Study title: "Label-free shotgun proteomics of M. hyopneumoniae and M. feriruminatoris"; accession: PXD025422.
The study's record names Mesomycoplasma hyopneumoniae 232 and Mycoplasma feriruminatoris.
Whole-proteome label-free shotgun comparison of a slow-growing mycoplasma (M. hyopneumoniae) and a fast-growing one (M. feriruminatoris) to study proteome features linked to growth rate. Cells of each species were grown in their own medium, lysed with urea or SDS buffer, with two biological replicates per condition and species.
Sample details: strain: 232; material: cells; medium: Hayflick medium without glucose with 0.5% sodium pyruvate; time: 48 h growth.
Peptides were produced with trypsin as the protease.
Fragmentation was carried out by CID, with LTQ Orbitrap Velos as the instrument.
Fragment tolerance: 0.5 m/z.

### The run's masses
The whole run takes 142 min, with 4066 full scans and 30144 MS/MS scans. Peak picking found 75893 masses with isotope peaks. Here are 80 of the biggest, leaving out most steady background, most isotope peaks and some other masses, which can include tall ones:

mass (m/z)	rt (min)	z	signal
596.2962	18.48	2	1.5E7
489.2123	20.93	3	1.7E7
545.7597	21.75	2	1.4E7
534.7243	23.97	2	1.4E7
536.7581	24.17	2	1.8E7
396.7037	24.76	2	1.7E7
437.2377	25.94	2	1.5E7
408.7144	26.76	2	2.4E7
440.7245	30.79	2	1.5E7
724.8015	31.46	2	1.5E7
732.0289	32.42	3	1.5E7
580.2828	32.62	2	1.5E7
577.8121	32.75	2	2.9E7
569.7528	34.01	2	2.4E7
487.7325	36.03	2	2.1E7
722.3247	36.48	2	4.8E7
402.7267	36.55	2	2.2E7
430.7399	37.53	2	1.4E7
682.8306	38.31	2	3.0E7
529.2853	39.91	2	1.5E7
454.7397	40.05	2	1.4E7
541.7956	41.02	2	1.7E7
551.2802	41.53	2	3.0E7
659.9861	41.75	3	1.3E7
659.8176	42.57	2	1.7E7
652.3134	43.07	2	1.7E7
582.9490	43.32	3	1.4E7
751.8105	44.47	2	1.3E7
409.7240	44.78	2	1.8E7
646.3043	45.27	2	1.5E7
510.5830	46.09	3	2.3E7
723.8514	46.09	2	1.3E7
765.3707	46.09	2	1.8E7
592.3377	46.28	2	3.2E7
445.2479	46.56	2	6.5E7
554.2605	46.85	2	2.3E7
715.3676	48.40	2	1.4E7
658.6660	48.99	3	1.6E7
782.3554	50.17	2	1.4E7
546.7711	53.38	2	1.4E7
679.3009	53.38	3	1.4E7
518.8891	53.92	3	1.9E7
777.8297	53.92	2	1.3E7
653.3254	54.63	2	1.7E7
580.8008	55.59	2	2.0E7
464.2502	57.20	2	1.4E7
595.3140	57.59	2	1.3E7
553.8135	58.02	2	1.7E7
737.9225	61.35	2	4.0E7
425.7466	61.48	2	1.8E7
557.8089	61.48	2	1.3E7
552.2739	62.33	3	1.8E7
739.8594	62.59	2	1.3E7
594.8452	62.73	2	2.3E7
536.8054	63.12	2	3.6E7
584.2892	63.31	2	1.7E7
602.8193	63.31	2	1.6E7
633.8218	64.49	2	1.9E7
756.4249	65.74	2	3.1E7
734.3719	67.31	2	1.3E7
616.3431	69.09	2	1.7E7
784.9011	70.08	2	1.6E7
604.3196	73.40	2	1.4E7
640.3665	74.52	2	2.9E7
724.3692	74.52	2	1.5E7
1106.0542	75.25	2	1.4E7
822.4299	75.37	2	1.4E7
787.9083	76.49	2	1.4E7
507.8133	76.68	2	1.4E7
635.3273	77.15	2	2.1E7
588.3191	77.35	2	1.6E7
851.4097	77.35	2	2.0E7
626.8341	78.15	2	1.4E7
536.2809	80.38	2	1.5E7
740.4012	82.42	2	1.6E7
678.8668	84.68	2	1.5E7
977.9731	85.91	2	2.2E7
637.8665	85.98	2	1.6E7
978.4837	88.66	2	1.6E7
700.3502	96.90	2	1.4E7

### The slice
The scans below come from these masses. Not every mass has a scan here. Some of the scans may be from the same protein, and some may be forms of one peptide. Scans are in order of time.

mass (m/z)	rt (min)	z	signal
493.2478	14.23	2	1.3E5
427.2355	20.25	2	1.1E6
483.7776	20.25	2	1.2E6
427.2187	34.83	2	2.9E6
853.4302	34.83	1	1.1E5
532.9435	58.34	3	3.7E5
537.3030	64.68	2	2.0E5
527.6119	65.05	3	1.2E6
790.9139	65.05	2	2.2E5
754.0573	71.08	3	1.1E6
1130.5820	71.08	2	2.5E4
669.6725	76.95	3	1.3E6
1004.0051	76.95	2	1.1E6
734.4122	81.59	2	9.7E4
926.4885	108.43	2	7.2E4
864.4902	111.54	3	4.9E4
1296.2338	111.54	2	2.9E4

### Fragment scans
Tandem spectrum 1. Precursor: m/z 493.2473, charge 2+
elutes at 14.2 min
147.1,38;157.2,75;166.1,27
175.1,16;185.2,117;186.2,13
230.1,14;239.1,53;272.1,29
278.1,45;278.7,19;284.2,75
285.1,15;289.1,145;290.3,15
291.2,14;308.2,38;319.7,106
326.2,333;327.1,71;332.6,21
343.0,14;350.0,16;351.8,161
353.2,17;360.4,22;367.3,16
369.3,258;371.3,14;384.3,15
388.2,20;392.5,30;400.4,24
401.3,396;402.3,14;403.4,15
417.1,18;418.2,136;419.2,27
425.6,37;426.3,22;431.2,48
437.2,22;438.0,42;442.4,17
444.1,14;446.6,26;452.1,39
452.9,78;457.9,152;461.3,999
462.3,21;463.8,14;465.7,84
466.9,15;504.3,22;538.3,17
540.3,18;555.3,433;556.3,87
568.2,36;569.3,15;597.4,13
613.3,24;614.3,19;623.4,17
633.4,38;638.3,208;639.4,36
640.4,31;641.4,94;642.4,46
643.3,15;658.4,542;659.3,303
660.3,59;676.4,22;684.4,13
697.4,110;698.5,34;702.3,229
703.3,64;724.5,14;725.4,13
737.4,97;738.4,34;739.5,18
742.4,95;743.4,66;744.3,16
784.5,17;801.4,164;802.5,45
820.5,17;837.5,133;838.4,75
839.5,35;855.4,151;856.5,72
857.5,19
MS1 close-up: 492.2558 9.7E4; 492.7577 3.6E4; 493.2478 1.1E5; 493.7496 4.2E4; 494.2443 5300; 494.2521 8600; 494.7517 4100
Interpretation: ALVM(+15.99)HENR - 99%
From: F0F1 ATP synthase subunit beta (FEF30_02980, A0ABD4SXH8, Mesomycoplasma hyopneumoniae)
Matched peaks: 555.3 -> y4, 401.3 -> y6 2+, 702.3 -> y5, 801.4 -> y6, 351.8 -> y5 2+, 457.9 -> y7 2+, 289.1 -> y2, 418.2 -> y3, 185.2 -> b2, 697.4 -> b6, 556.3 -> y4 M+1, 284.2 -> b3, 703.3 -> y5 M+1, 431.2 -> b4, 802.5 -> y6 M+1, 568.2 -> b5, 698.5 -> b6 M+1, 272.1 -> y2-NH3, 419.2 -> y3 M+1, 569.3 -> b5 M+1

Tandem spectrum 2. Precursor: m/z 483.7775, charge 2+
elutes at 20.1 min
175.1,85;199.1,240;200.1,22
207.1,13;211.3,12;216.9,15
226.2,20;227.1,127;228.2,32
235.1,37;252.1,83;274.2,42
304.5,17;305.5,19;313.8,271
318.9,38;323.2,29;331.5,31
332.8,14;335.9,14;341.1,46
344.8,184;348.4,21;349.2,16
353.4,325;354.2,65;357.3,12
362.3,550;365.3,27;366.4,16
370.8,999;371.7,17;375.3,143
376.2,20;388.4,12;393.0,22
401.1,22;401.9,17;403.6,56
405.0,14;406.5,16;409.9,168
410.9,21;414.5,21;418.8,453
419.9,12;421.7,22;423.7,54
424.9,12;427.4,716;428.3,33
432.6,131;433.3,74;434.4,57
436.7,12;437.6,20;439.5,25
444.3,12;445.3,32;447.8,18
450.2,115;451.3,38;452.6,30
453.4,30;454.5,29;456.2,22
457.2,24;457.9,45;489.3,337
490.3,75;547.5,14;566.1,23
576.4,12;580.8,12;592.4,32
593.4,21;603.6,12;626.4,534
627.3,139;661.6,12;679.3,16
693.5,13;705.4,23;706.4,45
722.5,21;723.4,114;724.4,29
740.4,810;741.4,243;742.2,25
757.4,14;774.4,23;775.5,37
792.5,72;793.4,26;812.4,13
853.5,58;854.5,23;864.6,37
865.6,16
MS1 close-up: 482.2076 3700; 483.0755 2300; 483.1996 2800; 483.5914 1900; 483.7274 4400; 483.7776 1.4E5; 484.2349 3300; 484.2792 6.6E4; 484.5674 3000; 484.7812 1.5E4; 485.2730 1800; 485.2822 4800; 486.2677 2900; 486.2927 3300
Interpretation: ILNHNTVR - 99%
From: F0F1 ATP synthase subunit beta (FEF30_02980, A0ABD4SXH8, Mesomycoplasma hyopneumoniae)
Matched peaks: 370.8 -> y6 2+, 740.4 -> y6, 427.4 -> y7 2+, 626.4 -> y5, 489.3 -> y4, 313.8 -> y5 2+, 741.4 -> y6 M+1, 199.1 -> a2, 375.3 -> y3, 627.3 -> y5 M+1, 227.1 -> b2, 723.4 -> y6-NH3, 175.1 -> y1, 490.3 -> y4 M+1, 792.5 -> b7, 853.5 -> y7, 274.2 -> y2, 775.5 -> b7-NH3, 592.4 -> b5, 724.4 -> y6-NH3 M+1, 323.2 -> b3-H2O, 793.4 -> b7 M+1, 854.5 -> y7 M+1, 774.4 -> b7-H2O, 722.5 -> y6-H2O, 376.2 -> y3 M+1

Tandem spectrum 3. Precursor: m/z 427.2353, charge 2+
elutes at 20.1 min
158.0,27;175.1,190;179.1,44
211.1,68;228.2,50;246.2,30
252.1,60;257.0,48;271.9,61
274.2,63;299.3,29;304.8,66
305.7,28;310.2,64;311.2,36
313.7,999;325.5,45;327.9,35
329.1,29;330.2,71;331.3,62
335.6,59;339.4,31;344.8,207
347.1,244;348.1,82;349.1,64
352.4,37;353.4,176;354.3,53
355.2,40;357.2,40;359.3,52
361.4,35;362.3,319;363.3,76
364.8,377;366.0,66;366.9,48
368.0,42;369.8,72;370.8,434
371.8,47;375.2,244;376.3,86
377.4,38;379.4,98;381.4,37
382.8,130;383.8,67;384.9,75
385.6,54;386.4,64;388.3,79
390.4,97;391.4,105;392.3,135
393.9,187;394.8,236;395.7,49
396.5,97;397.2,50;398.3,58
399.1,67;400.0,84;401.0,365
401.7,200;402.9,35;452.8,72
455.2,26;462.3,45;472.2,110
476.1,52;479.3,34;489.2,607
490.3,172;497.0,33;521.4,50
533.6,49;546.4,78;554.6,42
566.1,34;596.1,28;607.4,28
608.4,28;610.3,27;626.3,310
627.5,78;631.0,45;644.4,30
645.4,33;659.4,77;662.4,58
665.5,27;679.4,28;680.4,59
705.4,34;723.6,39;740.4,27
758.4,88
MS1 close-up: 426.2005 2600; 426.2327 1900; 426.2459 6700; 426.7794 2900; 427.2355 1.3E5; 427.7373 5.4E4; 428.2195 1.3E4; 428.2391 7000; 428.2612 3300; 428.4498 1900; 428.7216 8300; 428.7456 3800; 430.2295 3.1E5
Compared with scan 2, the neutral mass is about 113.08 Da lighter. The two peak together, so the shorter may have broken off the longer in the ion source. Shared peaks include that scan's y1, y2, y3, y4, y5, y5 2+, y6 and y6 2+. Moved by the same mass: scan 2's b7 to 679.4 (b6 here).
Interpretation: LNHNTVR - 99%
From: F0F1 ATP synthase subunit beta (FEF30_02980, A0ABD4SXH8, Mesomycoplasma hyopneumoniae)
Matched peaks: 313.7 -> y5 2+, 489.2 -> y4, 370.8 -> y6 2+, 626.3 -> y5, 347.1 -> b3-H2O, 375.2 -> y3, 175.1 -> y1, 490.3 -> y4 M+1, 472.2 -> y4-NH3, 376.3 -> y3 M+1, 627.5 -> y5 M+1, 211.1 -> b2-NH3, 274.2 -> y2, 228.2 -> b2, 357.2 -> y3-H2O, 679.4 -> b6, 740.4 -> y6

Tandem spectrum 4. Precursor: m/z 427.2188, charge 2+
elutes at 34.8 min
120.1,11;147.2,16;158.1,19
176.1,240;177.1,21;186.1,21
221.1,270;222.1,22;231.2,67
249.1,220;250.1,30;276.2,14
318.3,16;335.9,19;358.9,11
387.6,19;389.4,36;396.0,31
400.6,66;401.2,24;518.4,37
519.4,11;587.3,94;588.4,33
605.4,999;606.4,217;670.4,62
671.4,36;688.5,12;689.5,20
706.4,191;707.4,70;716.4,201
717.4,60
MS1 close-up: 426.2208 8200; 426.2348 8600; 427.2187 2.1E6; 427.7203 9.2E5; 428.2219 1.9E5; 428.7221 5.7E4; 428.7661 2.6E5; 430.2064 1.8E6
Interpretation: FTSELEK - 99%
From: F0F1 ATP synthase subunit beta (FEF30_02980, A0ABD4SXH8, Mesomycoplasma hyopneumoniae)
Matched peaks: 605.4 -> y5, 221.1 -> a2, 249.1 -> b2, 606.4 -> y5 M+1, 706.4 -> y6, 587.3 -> y5-H2O, 231.2 -> b2-H2O, 518.4 -> y4, 389.4 -> y3, 147.2 -> y1, 276.2 -> y2, 519.4 -> y4 M+1

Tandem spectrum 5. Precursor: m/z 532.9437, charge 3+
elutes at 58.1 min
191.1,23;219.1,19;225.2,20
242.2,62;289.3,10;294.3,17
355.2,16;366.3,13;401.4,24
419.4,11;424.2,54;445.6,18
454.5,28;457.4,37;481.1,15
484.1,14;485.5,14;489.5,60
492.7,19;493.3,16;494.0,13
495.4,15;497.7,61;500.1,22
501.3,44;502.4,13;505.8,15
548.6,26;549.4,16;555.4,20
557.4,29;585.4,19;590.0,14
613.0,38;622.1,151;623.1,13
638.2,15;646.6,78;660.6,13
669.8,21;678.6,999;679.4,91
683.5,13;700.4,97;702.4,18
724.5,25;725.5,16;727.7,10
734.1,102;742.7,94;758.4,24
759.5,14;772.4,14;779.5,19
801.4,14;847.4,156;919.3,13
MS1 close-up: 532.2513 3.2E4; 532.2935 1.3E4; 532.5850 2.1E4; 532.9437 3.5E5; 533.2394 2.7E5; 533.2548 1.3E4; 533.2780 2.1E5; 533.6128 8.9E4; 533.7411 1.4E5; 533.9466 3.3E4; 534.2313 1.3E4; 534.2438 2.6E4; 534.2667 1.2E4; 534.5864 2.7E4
Interpretation: IQLEQALVM(+15.99)HENR - 99%
From: F0F1 ATP synthase subunit beta (FEF30_02980, A0ABD4SXH8, Mesomycoplasma hyopneumoniae)
Matched peaks: 678.6 -> y11 2+, 622.1 -> y10 2+, 742.7 -> y12 2+, 242.2 -> b2, 557.4 -> y9 2+, 225.2 -> b2-NH3, 555.4 -> y4

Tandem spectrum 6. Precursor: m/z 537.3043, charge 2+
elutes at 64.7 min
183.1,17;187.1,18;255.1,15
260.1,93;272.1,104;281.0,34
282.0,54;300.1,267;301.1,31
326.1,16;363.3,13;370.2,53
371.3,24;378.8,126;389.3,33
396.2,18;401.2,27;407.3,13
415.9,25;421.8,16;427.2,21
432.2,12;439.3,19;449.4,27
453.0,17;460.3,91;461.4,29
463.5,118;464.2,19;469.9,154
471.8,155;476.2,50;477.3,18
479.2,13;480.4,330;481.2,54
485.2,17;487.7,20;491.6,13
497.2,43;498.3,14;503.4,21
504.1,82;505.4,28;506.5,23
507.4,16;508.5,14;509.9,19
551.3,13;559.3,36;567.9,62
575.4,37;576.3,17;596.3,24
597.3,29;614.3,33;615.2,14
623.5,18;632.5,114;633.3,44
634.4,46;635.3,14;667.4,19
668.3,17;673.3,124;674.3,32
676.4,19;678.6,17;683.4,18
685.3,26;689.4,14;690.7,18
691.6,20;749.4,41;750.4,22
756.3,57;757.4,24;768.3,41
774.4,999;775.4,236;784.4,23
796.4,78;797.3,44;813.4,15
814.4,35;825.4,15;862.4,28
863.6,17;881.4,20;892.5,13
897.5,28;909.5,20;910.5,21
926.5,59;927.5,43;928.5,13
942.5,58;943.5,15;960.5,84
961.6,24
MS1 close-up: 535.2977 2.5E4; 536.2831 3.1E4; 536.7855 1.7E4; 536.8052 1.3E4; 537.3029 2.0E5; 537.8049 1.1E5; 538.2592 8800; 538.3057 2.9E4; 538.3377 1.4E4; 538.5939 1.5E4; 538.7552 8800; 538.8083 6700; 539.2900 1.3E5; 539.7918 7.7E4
Interpretation: IWTNVAEIK - 99%
From: F0F1 ATP synthase subunit beta (FEF30_02980, A0ABD4SXH8, Mesomycoplasma hyopneumoniae)
Matched peaks: 774.4 -> y7, 480.4 -> y8 2+, 300.1 -> b2, 775.4 -> y7 M+1, 471.8 -> y8-H2O 2+, 378.8 -> y7-H2O 2+, 673.3 -> y6, 272.1 -> a2, 260.1 -> y2, 460.3 -> y4, 960.5 -> y8, 796.4 -> b7-H2O, 942.5 -> y8-H2O, 756.3 -> y7-H2O, 497.2 -> b4-H2O, 559.3 -> y5, 814.4 -> b7, 389.3 -> y3, 614.3 -> b5, 674.3 -> y6 M+1, 597.3 -> b5-NH3, 461.4 -> y4 M+1, 401.2 -> b3, 685.3 -> b6, 596.3 -> b5-H2O, 961.6 -> y8 M+1, 910.5 -> b8-NH3, 909.5 -> b8-H2O, 943.5 -> y8-H2O M+1, 615.2 -> b5 M+1

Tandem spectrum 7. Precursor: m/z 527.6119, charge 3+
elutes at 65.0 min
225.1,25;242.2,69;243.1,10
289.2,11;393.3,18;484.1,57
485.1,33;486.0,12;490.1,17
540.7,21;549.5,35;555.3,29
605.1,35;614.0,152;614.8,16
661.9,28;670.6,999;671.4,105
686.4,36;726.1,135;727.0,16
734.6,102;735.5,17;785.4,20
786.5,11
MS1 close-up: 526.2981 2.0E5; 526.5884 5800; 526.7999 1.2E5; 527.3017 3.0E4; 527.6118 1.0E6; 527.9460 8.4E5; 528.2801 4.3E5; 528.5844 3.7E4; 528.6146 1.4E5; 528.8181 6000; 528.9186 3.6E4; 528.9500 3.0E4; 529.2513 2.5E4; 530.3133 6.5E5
Compared with scan 5, this peptide measures about 16.00 Da lighter. The peaks in common include that scan's b2 and y4. Shifted by that mass, divided by the ion's charge: scan 5's y9 2+ to 549.5, y10 2+ to 614.0, y11 2+ to 670.6, y12 2+ to 734.6.
Interpretation: IQLEQALVMHENR - 99%
From: F0F1 ATP synthase subunit beta (FEF30_02980, A0ABD4SXH8, Mesomycoplasma hyopneumoniae)
Matched peaks: 670.6 -> y11 2+, 614.0 -> y10 2+, 726.1 -> y12-NH3 2+, 734.6 -> y12 2+, 242.2 -> b2, 686.4 -> y5, 605.1 -> y10-H2O 2+, 549.5 -> y9 2+, 555.3 -> y4, 225.1 -> b2-NH3, 785.4 -> y6, 289.2 -> y2, 786.5 -> y6 M+1

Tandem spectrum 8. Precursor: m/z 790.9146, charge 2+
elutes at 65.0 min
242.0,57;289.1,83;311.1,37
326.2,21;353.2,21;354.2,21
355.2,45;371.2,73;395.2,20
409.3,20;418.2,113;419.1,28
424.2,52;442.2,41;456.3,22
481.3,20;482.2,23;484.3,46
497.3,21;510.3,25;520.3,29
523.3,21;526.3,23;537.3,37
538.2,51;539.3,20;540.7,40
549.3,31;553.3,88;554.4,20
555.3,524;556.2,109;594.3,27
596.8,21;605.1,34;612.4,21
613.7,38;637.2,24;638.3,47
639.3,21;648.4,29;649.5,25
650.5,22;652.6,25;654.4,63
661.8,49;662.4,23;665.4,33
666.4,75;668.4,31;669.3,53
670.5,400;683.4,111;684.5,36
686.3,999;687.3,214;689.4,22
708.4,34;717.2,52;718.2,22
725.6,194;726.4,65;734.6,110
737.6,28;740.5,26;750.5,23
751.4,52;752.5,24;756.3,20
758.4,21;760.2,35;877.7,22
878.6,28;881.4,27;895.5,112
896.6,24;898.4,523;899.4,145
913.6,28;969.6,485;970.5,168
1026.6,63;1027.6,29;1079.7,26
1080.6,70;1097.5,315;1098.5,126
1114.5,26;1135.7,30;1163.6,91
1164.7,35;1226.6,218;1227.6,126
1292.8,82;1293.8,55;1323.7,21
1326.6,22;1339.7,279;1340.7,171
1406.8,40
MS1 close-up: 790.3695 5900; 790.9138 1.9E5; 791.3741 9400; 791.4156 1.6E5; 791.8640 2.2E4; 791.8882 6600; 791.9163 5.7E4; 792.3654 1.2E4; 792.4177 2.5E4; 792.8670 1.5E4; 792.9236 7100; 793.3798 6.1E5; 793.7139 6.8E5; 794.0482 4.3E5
The same neutral mass as scan 7, in a different charge state and at about the same time. The peaks in common include scan 7's y2, y4, y5, y9 2+, y11 2+ and y12 2+.
Interpretation: IQLEQALVMHENR - 99%
From: F0F1 ATP synthase subunit beta (FEF30_02980, A0ABD4SXH8, Mesomycoplasma hyopneumoniae)
Matched peaks: 686.3 -> y5, 555.3 -> y4, 898.4 -> y7, 969.6 -> y8, 670.5 -> y11 2+, 1097.5 -> y9, 1339.7 -> y11, 1226.6 -> y10, 687.3 -> y5 M+1, 725.6 -> y12-H2O 2+, 1340.7 -> y11 M+1, 970.5 -> y8 M+1, 899.4 -> y7 M+1, 1098.5 -> y9 M+1, 1227.6 -> y10 M+1, 418.2 -> y3, 895.5 -> b8, 683.4 -> b6, 734.6 -> y12 2+, 556.2 -> y4 M+1, 1163.6 -> b10, 289.1 -> y2, 1292.8 -> b11, 666.4 -> b6-NH3, 1080.6 -> y9-NH3, 1026.6 -> b9, 1293.8 -> b11 M+1, 669.3 -> y5-NH3, 538.2 -> y4-NH3, 484.3 -> b4, 355.2 -> b3, 1406.8 -> b12, 537.3 -> y4-H2O, 684.5 -> b6 M+1, 1164.7 -> b10 M+1, 665.4 -> b6-H2O, 549.3 -> y9 2+, 1027.6 -> b9 M+1, 419.1 -> y3 M+1, 881.4 -> y7-NH3, 594.3 -> b5-H2O, 896.6 -> b8 M+1, 456.3 -> a4, 612.4 -> b5, 539.3 -> y4-NH3 M+1

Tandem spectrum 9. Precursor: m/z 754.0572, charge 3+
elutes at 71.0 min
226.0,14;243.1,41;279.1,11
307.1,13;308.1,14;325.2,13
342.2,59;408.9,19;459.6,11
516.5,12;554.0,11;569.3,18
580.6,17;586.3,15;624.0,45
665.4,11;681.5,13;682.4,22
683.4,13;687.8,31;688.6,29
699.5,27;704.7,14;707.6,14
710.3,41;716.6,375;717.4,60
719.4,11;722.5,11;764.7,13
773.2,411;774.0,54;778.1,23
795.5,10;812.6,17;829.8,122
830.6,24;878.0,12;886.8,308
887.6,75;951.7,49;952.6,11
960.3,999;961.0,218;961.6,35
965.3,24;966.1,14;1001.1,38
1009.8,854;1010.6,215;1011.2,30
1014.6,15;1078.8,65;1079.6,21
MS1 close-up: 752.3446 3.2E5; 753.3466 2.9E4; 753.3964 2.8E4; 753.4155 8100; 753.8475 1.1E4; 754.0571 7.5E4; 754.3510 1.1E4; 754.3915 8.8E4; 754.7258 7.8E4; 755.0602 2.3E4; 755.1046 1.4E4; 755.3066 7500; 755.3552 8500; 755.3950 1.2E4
Interpretation: NQVFNILGQSQNTPQYRPR - 99%
From: F0F1 ATP synthase subunit beta (FEF30_02980, A0ABD4SXH8, Mesomycoplasma hyopneumoniae)
Matched peaks: 960.3 -> y16 2+, 1009.8 -> y17 2+, 773.2 -> y13 2+, 716.6 -> b6 or y12 2+, 886.8 -> y15 2+ or b8, 829.8 -> y14 2+ or b7, 342.2 -> b3, 624.0 -> y10 2+, 699.5 -> b6-NH3

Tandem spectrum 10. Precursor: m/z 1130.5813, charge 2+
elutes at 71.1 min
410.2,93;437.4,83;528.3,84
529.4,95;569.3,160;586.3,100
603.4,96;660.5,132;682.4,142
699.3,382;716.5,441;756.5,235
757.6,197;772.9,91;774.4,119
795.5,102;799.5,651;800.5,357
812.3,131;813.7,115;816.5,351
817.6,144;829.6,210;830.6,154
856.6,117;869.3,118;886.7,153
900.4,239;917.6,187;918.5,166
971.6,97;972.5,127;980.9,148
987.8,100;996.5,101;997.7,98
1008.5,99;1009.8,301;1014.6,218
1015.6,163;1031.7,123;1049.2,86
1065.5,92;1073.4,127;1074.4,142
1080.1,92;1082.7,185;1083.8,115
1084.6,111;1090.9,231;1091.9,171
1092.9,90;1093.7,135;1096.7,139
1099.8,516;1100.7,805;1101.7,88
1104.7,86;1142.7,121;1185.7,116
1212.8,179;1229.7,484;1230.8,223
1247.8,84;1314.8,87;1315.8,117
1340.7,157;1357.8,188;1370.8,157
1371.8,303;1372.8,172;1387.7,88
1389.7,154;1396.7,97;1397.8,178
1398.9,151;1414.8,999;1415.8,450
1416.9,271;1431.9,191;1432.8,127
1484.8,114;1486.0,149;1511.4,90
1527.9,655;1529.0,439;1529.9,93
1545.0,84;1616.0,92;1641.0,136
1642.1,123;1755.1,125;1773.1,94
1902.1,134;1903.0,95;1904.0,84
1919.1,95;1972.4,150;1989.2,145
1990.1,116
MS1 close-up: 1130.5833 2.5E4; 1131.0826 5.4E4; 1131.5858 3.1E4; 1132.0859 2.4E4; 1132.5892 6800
Interpretation: NQVFNILGQSQNTPQYRPR - 99%
From: F0F1 ATP synthase subunit beta (FEF30_02980, A0ABD4SXH8, Mesomycoplasma hyopneumoniae)
Matched peaks: 1414.8 -> y12-NH3, 799.5 -> y6-NH3, 1229.7 -> b11, 1415.8 -> y12-NH3 M+1, 716.5 -> b6, 699.3 -> b6-NH3, 800.5 -> y6-NH3 M+1, 816.5 -> y6, 1009.8 -> y17 2+, 1230.8 -> b11 M+1, 1014.6 -> b9 or y8-NH3, 829.6 -> b7, 1431.9 -> y12, 1357.8 -> y11-NH3, 917.6 -> y7, 886.7 -> b8 or y15 2+, 1989.2 -> b17, 817.6 -> y6 M+1, 1432.8 -> y12 M+1, 1031.7 -> y8, 1142.7 -> y9-NH3, 1990.1 -> b17 M+1, 586.3 -> b5-NH3, 603.4 -> b5, 1919.1 -> y16, 1545.0 -> y13

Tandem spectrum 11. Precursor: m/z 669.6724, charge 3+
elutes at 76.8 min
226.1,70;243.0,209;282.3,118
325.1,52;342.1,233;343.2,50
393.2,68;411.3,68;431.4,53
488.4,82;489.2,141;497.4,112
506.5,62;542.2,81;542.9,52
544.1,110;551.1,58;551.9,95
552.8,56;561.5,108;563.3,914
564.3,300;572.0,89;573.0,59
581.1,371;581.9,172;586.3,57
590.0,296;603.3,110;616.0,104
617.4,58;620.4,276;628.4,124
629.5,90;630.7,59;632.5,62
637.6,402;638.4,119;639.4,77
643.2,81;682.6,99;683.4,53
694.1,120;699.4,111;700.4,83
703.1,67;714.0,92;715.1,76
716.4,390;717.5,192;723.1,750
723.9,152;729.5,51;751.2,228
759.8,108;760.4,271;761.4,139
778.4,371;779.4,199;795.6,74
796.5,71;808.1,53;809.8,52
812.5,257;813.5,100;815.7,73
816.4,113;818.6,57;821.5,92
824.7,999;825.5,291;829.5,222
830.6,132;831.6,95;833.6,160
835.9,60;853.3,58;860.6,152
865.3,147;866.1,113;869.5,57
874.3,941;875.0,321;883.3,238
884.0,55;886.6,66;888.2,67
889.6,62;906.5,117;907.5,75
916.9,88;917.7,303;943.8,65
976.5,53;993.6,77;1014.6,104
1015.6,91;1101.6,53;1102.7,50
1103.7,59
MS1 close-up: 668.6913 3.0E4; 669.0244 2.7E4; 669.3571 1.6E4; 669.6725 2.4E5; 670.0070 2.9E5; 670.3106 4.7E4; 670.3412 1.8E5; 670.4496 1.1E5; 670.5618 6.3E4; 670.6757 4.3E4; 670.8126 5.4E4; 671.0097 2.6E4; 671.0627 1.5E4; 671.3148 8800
Against scan 10, the neutral mass is about 253.15 Da lighter. Shared peaks include that scan's b5, b6 and b7. Shifted by that mass, divided by the ion's charge: scan 10's y6 to 563.3 (y4 here), y8 to 778.4 (y6 here), y17 2+ to 883.3 (y15 2+ here).
Interpretation: NQVFNILGQSQNTPQYR - 99%
From: F0F1 ATP synthase subunit beta (FEF30_02980, A0ABD4SXH8, Mesomycoplasma hyopneumoniae)
Matched peaks: 563.3 -> y4, 723.1 -> b13 2+, 716.4 -> b6, 778.4 -> y6, 564.3 -> y4 M+1, 590.0 -> y10 2+, 812.5 -> b7-NH3, 883.3 -> y15 2+, 342.1 -> b3, 829.5 -> b7, 243.0 -> b2, 779.4 -> y6 M+1, 717.5 -> b6 M+1, 833.6 -> y14 2+, 489.2 -> b4, 830.6 -> b7 M+1, 282.3 -> y4 2+, 906.5 -> y7, 497.4 -> y8 2+, 603.3 -> b5, 561.5 -> y9 2+, 1014.6 -> b9, 813.5 -> b7-NH3 M+1, 714.0 -> b13-H2O 2+, 916.9 -> b16 2+, 993.6 -> y8, 907.5 -> y7 M+1, 226.1 -> b2-NH3, 703.1 -> y12 2+, 886.6 -> b8, 586.3 -> b5-NH3, 1101.6 -> b10, 325.1 -> b3-NH3

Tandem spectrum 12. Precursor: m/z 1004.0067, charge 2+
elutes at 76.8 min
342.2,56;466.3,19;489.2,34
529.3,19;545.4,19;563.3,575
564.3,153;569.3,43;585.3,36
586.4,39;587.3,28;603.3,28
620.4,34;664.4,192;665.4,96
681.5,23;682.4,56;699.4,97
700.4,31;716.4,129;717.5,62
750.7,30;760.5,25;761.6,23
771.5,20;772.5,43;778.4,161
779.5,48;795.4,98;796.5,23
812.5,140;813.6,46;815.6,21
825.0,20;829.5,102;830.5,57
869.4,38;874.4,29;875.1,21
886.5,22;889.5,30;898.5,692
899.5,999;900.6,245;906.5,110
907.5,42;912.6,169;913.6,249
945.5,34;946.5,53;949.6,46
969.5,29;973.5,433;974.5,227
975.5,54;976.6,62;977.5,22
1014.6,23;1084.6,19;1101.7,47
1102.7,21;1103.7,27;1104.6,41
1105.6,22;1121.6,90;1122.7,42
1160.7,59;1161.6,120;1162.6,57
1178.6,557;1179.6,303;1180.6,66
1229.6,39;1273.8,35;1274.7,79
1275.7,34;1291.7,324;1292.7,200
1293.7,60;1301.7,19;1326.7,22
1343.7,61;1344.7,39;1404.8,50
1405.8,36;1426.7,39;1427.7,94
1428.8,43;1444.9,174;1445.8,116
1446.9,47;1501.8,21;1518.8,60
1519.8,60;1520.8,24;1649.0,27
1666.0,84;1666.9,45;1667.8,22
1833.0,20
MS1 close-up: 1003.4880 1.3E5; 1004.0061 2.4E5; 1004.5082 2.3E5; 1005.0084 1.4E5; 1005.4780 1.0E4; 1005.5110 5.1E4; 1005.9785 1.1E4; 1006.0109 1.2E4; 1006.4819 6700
Same neutral mass as scan 11, at another charge and at about the same time. Shared peaks include that scan's b6, b7, b8, b9, b10, y4, y6 and y7.
Interpretation: NQVFNILGQSQNTPQYR - 99%
From: F0F1 ATP synthase subunit beta (FEF30_02980, A0ABD4SXH8, Mesomycoplasma hyopneumoniae)
Matched peaks: 563.3 -> y4, 1178.6 -> y10, 1291.7 -> y11, 1179.6 -> y10 M+1, 1292.7 -> y11 M+1, 664.4 -> y5, 1444.9 -> b13, 778.4 -> y6, 564.3 -> y4 M+1, 812.5 -> b7-NH3, 716.4 -> b6, 1161.6 -> y10-NH3, 1445.8 -> b13 M+1, 906.5 -> y7, 829.5 -> b7, 699.4 -> b6-NH3, 665.4 -> y5 M+1, 1427.7 -> b13-NH3, 1121.6 -> y9, 1666.0 -> y14, 1274.7 -> y11-NH3, 976.6 -> y8-NH3, 717.5 -> b6 M+1, 1343.7 -> b12, 1519.8 -> y13 M+1, 1518.8 -> y13, 1162.6 -> y10-NH3 M+1, 830.5 -> b7 M+1, 342.2 -> b3, 1404.8 -> y12, 779.5 -> y6 M+1, 1101.7 -> b10, 813.6 -> b7-NH3 M+1, 1666.9 -> y14 M+1, 1428.8 -> b13-NH3 M+1, 1122.7 -> y9 M+1, 907.5 -> y7 M+1, 1104.6 -> y9-NH3, 586.4 -> b5-NH3, 1344.7 -> b12 M+1, 1229.6 -> b11, 1426.7 -> b13-H2O, 869.4 -> b8-NH3, 585.3 -> b5-H2O, 1405.8 -> y12 M+1, 1273.8 -> y11-H2O, 489.2 -> b4, 1275.7 -> y11-NH3 M+1, 700.4 -> b6-NH3 M+1, 889.5 -> y7-NH3, 603.3 -> b5, 1103.7 -> y9-H2O, 1014.6 -> b9, 886.5 -> b8, 977.5 -> y8-NH3 M+1, 1105.6 -> y9-NH3 M+1, 1326.7 -> b12-NH3, 1102.7 -> b10 M+1, 1501.8 -> y13-NH3, 1833.0 -> b16, 466.3 -> y3, 545.4 -> y4-H2O, 1084.6 -> b10-NH3

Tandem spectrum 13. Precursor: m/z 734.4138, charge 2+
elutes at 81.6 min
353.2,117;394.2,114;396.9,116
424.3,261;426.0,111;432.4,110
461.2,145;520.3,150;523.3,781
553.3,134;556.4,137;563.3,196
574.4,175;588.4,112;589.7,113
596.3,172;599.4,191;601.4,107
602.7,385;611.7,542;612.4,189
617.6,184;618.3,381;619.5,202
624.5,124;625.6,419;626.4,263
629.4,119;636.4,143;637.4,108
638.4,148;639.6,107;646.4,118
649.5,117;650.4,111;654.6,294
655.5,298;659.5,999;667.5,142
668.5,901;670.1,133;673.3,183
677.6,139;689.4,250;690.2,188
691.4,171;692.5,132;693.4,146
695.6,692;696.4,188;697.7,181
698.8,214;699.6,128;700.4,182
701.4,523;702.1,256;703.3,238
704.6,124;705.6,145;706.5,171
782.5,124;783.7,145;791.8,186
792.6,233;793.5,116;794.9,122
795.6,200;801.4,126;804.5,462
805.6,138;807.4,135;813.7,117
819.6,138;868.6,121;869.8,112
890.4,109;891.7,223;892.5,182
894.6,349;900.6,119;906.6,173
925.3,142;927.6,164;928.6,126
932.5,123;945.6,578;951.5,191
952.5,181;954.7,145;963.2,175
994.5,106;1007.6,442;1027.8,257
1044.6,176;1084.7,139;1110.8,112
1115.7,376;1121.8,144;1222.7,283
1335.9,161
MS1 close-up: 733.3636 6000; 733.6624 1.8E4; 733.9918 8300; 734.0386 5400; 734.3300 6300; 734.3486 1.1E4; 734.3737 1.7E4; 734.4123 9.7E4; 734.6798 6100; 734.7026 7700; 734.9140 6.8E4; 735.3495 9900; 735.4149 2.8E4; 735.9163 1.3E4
Interpretation: AAPIAVGSQVINTLN - 99%
From: F0F1 ATP synthase subunit beta (FEF30_02980, A0ABD4SXH8, Mesomycoplasma hyopneumoniae)
Matched peaks: 523.3 -> b6, 945.6 -> y9, 1007.6 -> b11, 1115.7 -> y11, 894.6 -> b10, 1222.7 -> b13, 424.3 -> b5, 1044.6 -> y10, 574.4 -> y5, 1335.9 -> b14, 461.2 -> y4, 353.2 -> b4

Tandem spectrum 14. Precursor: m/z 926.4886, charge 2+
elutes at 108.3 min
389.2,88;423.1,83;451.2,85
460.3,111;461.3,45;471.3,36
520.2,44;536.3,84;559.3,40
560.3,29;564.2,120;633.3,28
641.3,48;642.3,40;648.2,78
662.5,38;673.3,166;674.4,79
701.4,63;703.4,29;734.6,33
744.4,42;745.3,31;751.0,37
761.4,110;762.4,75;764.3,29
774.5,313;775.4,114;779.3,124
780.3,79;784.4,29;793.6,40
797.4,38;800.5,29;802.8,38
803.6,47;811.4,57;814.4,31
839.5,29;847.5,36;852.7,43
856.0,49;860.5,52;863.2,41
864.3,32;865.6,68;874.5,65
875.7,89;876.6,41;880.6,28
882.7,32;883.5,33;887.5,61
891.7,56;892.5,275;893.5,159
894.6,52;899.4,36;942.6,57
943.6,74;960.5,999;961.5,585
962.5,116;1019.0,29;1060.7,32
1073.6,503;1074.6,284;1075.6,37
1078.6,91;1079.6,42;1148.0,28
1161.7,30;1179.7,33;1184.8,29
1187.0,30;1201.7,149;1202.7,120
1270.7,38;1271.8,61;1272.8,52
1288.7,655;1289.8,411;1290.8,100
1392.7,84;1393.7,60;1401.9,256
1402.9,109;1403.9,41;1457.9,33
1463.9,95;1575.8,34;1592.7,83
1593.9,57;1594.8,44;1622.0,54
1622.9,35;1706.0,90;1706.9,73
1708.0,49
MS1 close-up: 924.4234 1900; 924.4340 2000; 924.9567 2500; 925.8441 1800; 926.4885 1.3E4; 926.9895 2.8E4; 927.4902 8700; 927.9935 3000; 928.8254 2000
Compared with scan 6, this peptide measures about 778.37 Da heavier. Recurring here: that scan's y3, y4, y5, y6, y7 and y8. Moved by the same mass: that scan's b2 to 1078.6 (b9 here), b3 to 1179.7 (b10 here), b5 to 1392.7 (b12 here), b6 to 1463.9 (b13 here), b7 to 1592.7 (b14 here).
Interpretation: MVGYISQIWTNVAEIK - 99%
From: F0F1 ATP synthase subunit beta (FEF30_02980, A0ABD4SXH8, Mesomycoplasma hyopneumoniae)
Matched peaks: 960.5 -> y8, 1288.7 -> y11, 961.5 -> y8 M+1, 1073.6 -> y9, 1289.8 -> y11 M+1, 774.5 -> y7, 1074.6 -> y9 M+1, 892.5 -> b8, 1401.9 -> y12, 673.3 -> y6, 893.5 -> b8 M+1, 1201.7 -> y10, 779.3 -> b7, 1202.7 -> y10 M+1, 564.2 -> b5, 775.4 -> y7 M+1, 460.3 -> y4, 761.4 -> b7-H2O, 1402.9 -> y12 M+1, 1463.9 -> b13, 1078.6 -> b9, 1706.0 -> b15, 389.2 -> y3, 451.2 -> b4, 1392.7 -> b12, 536.3 -> a5, 423.1 -> a4, 1592.7 -> b14, 780.3 -> b7 M+1, 674.4 -> y6 M+1, 943.6 -> y8-NH3, 1706.9 -> b15 M+1, 874.5 -> b8-H2O, 701.4 -> y12 2+, 1393.7 -> b12 M+1, 942.6 -> y8-H2O, 1593.9 -> b14 M+1, 1622.0 -> y14, 461.3 -> y4 M+1, 1079.6 -> b9 M+1, 559.3 -> y5, 1270.7 -> y11-H2O, 1622.9 -> y14 M+1, 1575.8 -> b14-NH3, 1179.7 -> b10, 633.3 -> b6-H2O

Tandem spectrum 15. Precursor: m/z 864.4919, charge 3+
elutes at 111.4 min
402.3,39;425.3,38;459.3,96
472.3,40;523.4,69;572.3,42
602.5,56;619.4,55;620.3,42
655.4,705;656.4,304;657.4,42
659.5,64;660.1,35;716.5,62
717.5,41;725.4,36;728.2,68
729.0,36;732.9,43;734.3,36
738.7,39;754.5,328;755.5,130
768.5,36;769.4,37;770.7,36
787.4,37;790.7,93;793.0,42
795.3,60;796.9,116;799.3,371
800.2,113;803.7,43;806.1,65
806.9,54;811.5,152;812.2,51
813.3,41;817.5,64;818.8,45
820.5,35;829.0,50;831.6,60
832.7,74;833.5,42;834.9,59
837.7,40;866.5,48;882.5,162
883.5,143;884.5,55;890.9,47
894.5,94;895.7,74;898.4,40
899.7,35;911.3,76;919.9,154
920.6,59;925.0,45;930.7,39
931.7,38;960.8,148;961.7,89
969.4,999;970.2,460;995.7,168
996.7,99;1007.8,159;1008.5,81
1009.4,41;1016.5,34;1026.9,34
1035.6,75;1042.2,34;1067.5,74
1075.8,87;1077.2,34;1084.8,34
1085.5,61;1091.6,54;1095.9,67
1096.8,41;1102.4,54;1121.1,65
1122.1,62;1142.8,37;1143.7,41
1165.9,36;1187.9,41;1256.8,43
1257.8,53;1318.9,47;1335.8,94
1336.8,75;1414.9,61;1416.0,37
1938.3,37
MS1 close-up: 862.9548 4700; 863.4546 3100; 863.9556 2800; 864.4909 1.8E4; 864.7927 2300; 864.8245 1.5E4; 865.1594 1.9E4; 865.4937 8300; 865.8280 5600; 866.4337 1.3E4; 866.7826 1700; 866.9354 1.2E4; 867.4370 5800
Against scan 13, this peptide measures about 1123.64 Da heavier. The peaks in common include that scan's b6, b10, b11 and b14.
Interpretation: AAPIAVGSQVINTLNFLQVPVGPSAK - 99%
From: F0F1 ATP synthase subunit beta (FEF30_02980, A0ABD4SXH8, Mesomycoplasma hyopneumoniae)
Matched peaks: 969.4 -> b19 2+, 655.4 -> y7, 799.3 -> b16 2+, 754.5 -> y8, 656.4 -> y7 M+1, 995.7 -> y10, 882.5 -> y9, 1007.8 -> b11, 919.9 -> b18 2+, 755.5 -> y8 M+1, 996.7 -> y10 M+1, 459.3 -> y5, 1335.8 -> b14, 894.5 -> b10, 1075.8 -> y21-H2O 2+, 1008.5 -> b20-H2O 2+, 1336.8 -> b14 M+1, 523.4 -> b6, 716.5 -> b15-H2O 2+, 866.5 -> a10, 1256.8 -> y12, 793.0 -> y15 2+, 402.3 -> y4, 1142.8 -> y11, 725.4 -> b15 2+, 1084.8 -> y21 2+

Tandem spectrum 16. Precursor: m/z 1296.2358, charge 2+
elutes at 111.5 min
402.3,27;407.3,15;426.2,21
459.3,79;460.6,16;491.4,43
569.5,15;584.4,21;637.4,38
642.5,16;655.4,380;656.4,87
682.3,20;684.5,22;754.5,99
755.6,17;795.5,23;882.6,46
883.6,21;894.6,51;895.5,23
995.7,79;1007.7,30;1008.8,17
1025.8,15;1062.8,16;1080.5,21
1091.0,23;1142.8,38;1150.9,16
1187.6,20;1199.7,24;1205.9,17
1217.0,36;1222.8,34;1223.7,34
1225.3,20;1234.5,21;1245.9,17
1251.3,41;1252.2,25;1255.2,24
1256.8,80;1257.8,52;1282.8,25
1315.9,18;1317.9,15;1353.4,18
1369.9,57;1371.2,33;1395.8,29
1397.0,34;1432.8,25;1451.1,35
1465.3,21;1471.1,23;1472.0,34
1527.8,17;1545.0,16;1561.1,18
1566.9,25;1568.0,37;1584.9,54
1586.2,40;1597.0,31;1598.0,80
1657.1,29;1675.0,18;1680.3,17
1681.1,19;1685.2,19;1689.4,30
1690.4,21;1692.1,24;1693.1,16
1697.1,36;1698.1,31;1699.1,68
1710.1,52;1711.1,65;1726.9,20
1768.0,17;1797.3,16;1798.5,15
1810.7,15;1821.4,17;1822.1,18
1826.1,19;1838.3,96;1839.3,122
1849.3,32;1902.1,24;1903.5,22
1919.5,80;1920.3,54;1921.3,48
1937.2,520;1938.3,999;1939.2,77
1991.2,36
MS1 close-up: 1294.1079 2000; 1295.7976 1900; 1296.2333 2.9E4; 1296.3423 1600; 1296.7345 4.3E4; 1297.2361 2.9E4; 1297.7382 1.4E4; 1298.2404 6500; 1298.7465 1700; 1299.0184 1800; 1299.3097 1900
The same neutral mass as scan 15, in a different charge state and at about the same time. Shared peaks include scan 15's y4, y5, y7, y8, y9, y10, y11 and y12.
Interpretation: AAPIAVGSQVINTLNFLQVPVGPSAK - 99%
From: F0F1 ATP synthase subunit beta (FEF30_02980, A0ABD4SXH8, Mesomycoplasma hyopneumoniae)
Matched peaks: 1937.2 -> b19, 655.4 -> y7, 1839.3 -> b18 M+1, 754.5 -> y8, 1838.3 -> b18, 656.4 -> y7 M+1, 1256.8 -> y12, 995.7 -> y10, 459.3 -> y5, 1711.1 -> b17 M+1, 1369.9 -> y13, 1584.9 -> y15, 1257.8 -> y12 M+1, 1710.1 -> b17, 894.6 -> b10, 882.6 -> y9, 1142.8 -> y11, 637.4 -> y7-H2O, 1568.0 -> y15-NH3, 1222.8 -> b13, 1597.0 -> b16, 1007.7 -> b11, 402.3 -> y4, 1432.8 -> b15-NH3, 1566.9 -> y15-H2O, 1692.1 -> b17-H2O, 895.5 -> b10 M+1, 1471.1 -> y14, 795.5 -> b9, 883.6 -> y9 M+1, 755.6 -> y8 M+1, 1008.8 -> b11 M+1

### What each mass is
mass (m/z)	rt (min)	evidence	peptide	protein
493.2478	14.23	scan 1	ALVM(+15.99)HENR	F0F1 ATP synthase subunit beta (A0ABD4SXH8)
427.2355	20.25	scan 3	LNHNTVR	F0F1 ATP synthase subunit beta (A0ABD4SXH8)
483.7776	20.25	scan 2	ILNHNTVR	F0F1 ATP synthase subunit beta (A0ABD4SXH8)
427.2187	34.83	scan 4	FTSELEK	F0F1 ATP synthase subunit beta (A0ABD4SXH8)
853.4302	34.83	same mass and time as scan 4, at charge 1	FTSELEK	F0F1 ATP synthase subunit beta (A0ABD4SXH8)
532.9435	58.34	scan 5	IQLEQALVM(+15.99)HENR	F0F1 ATP synthase subunit beta (A0ABD4SXH8)
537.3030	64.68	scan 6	IWTNVAEIK	F0F1 ATP synthase subunit beta (A0ABD4SXH8)
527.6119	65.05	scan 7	IQLEQALVMHENR	F0F1 ATP synthase subunit beta (A0ABD4SXH8)
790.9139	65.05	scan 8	IQLEQALVMHENR	F0F1 ATP synthase subunit beta (A0ABD4SXH8)
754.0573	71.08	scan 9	NQVFNILGQSQNTPQYRPR	F0F1 ATP synthase subunit beta (A0ABD4SXH8)
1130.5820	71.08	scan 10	NQVFNILGQSQNTPQYRPR	F0F1 ATP synthase subunit beta (A0ABD4SXH8)
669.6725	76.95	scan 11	NQVFNILGQSQNTPQYR	F0F1 ATP synthase subunit beta (A0ABD4SXH8)
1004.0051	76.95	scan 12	NQVFNILGQSQNTPQYR	F0F1 ATP synthase subunit beta (A0ABD4SXH8)
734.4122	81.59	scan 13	AAPIAVGSQVINTLN	F0F1 ATP synthase subunit beta (A0ABD4SXH8)
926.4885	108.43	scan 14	MVGYISQIWTNVAEIK	F0F1 ATP synthase subunit beta (A0ABD4SXH8)
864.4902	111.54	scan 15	AAPIAVGSQVINTLNFLQVPVGPSAK	F0F1 ATP synthase subunit beta (A0ABD4SXH8)
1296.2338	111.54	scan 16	AAPIAVGSQVINTLNFLQVPVGPSAK	F0F1 ATP synthase subunit beta (A0ABD4SXH8)

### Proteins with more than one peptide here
- Scans 1, 2, 3, 4, 5, 6, 7, 8, 9, 10, 11, 12, 13, 14, 15 and 16: 11 peptides of F0F1 ATP synthase subunit beta (FEF30_02980, A0ABD4SXH8, Mesomycoplasma hyopneumoniae). These scans cover residues 1-36, 44-51 and 58-102 of its 457 residues.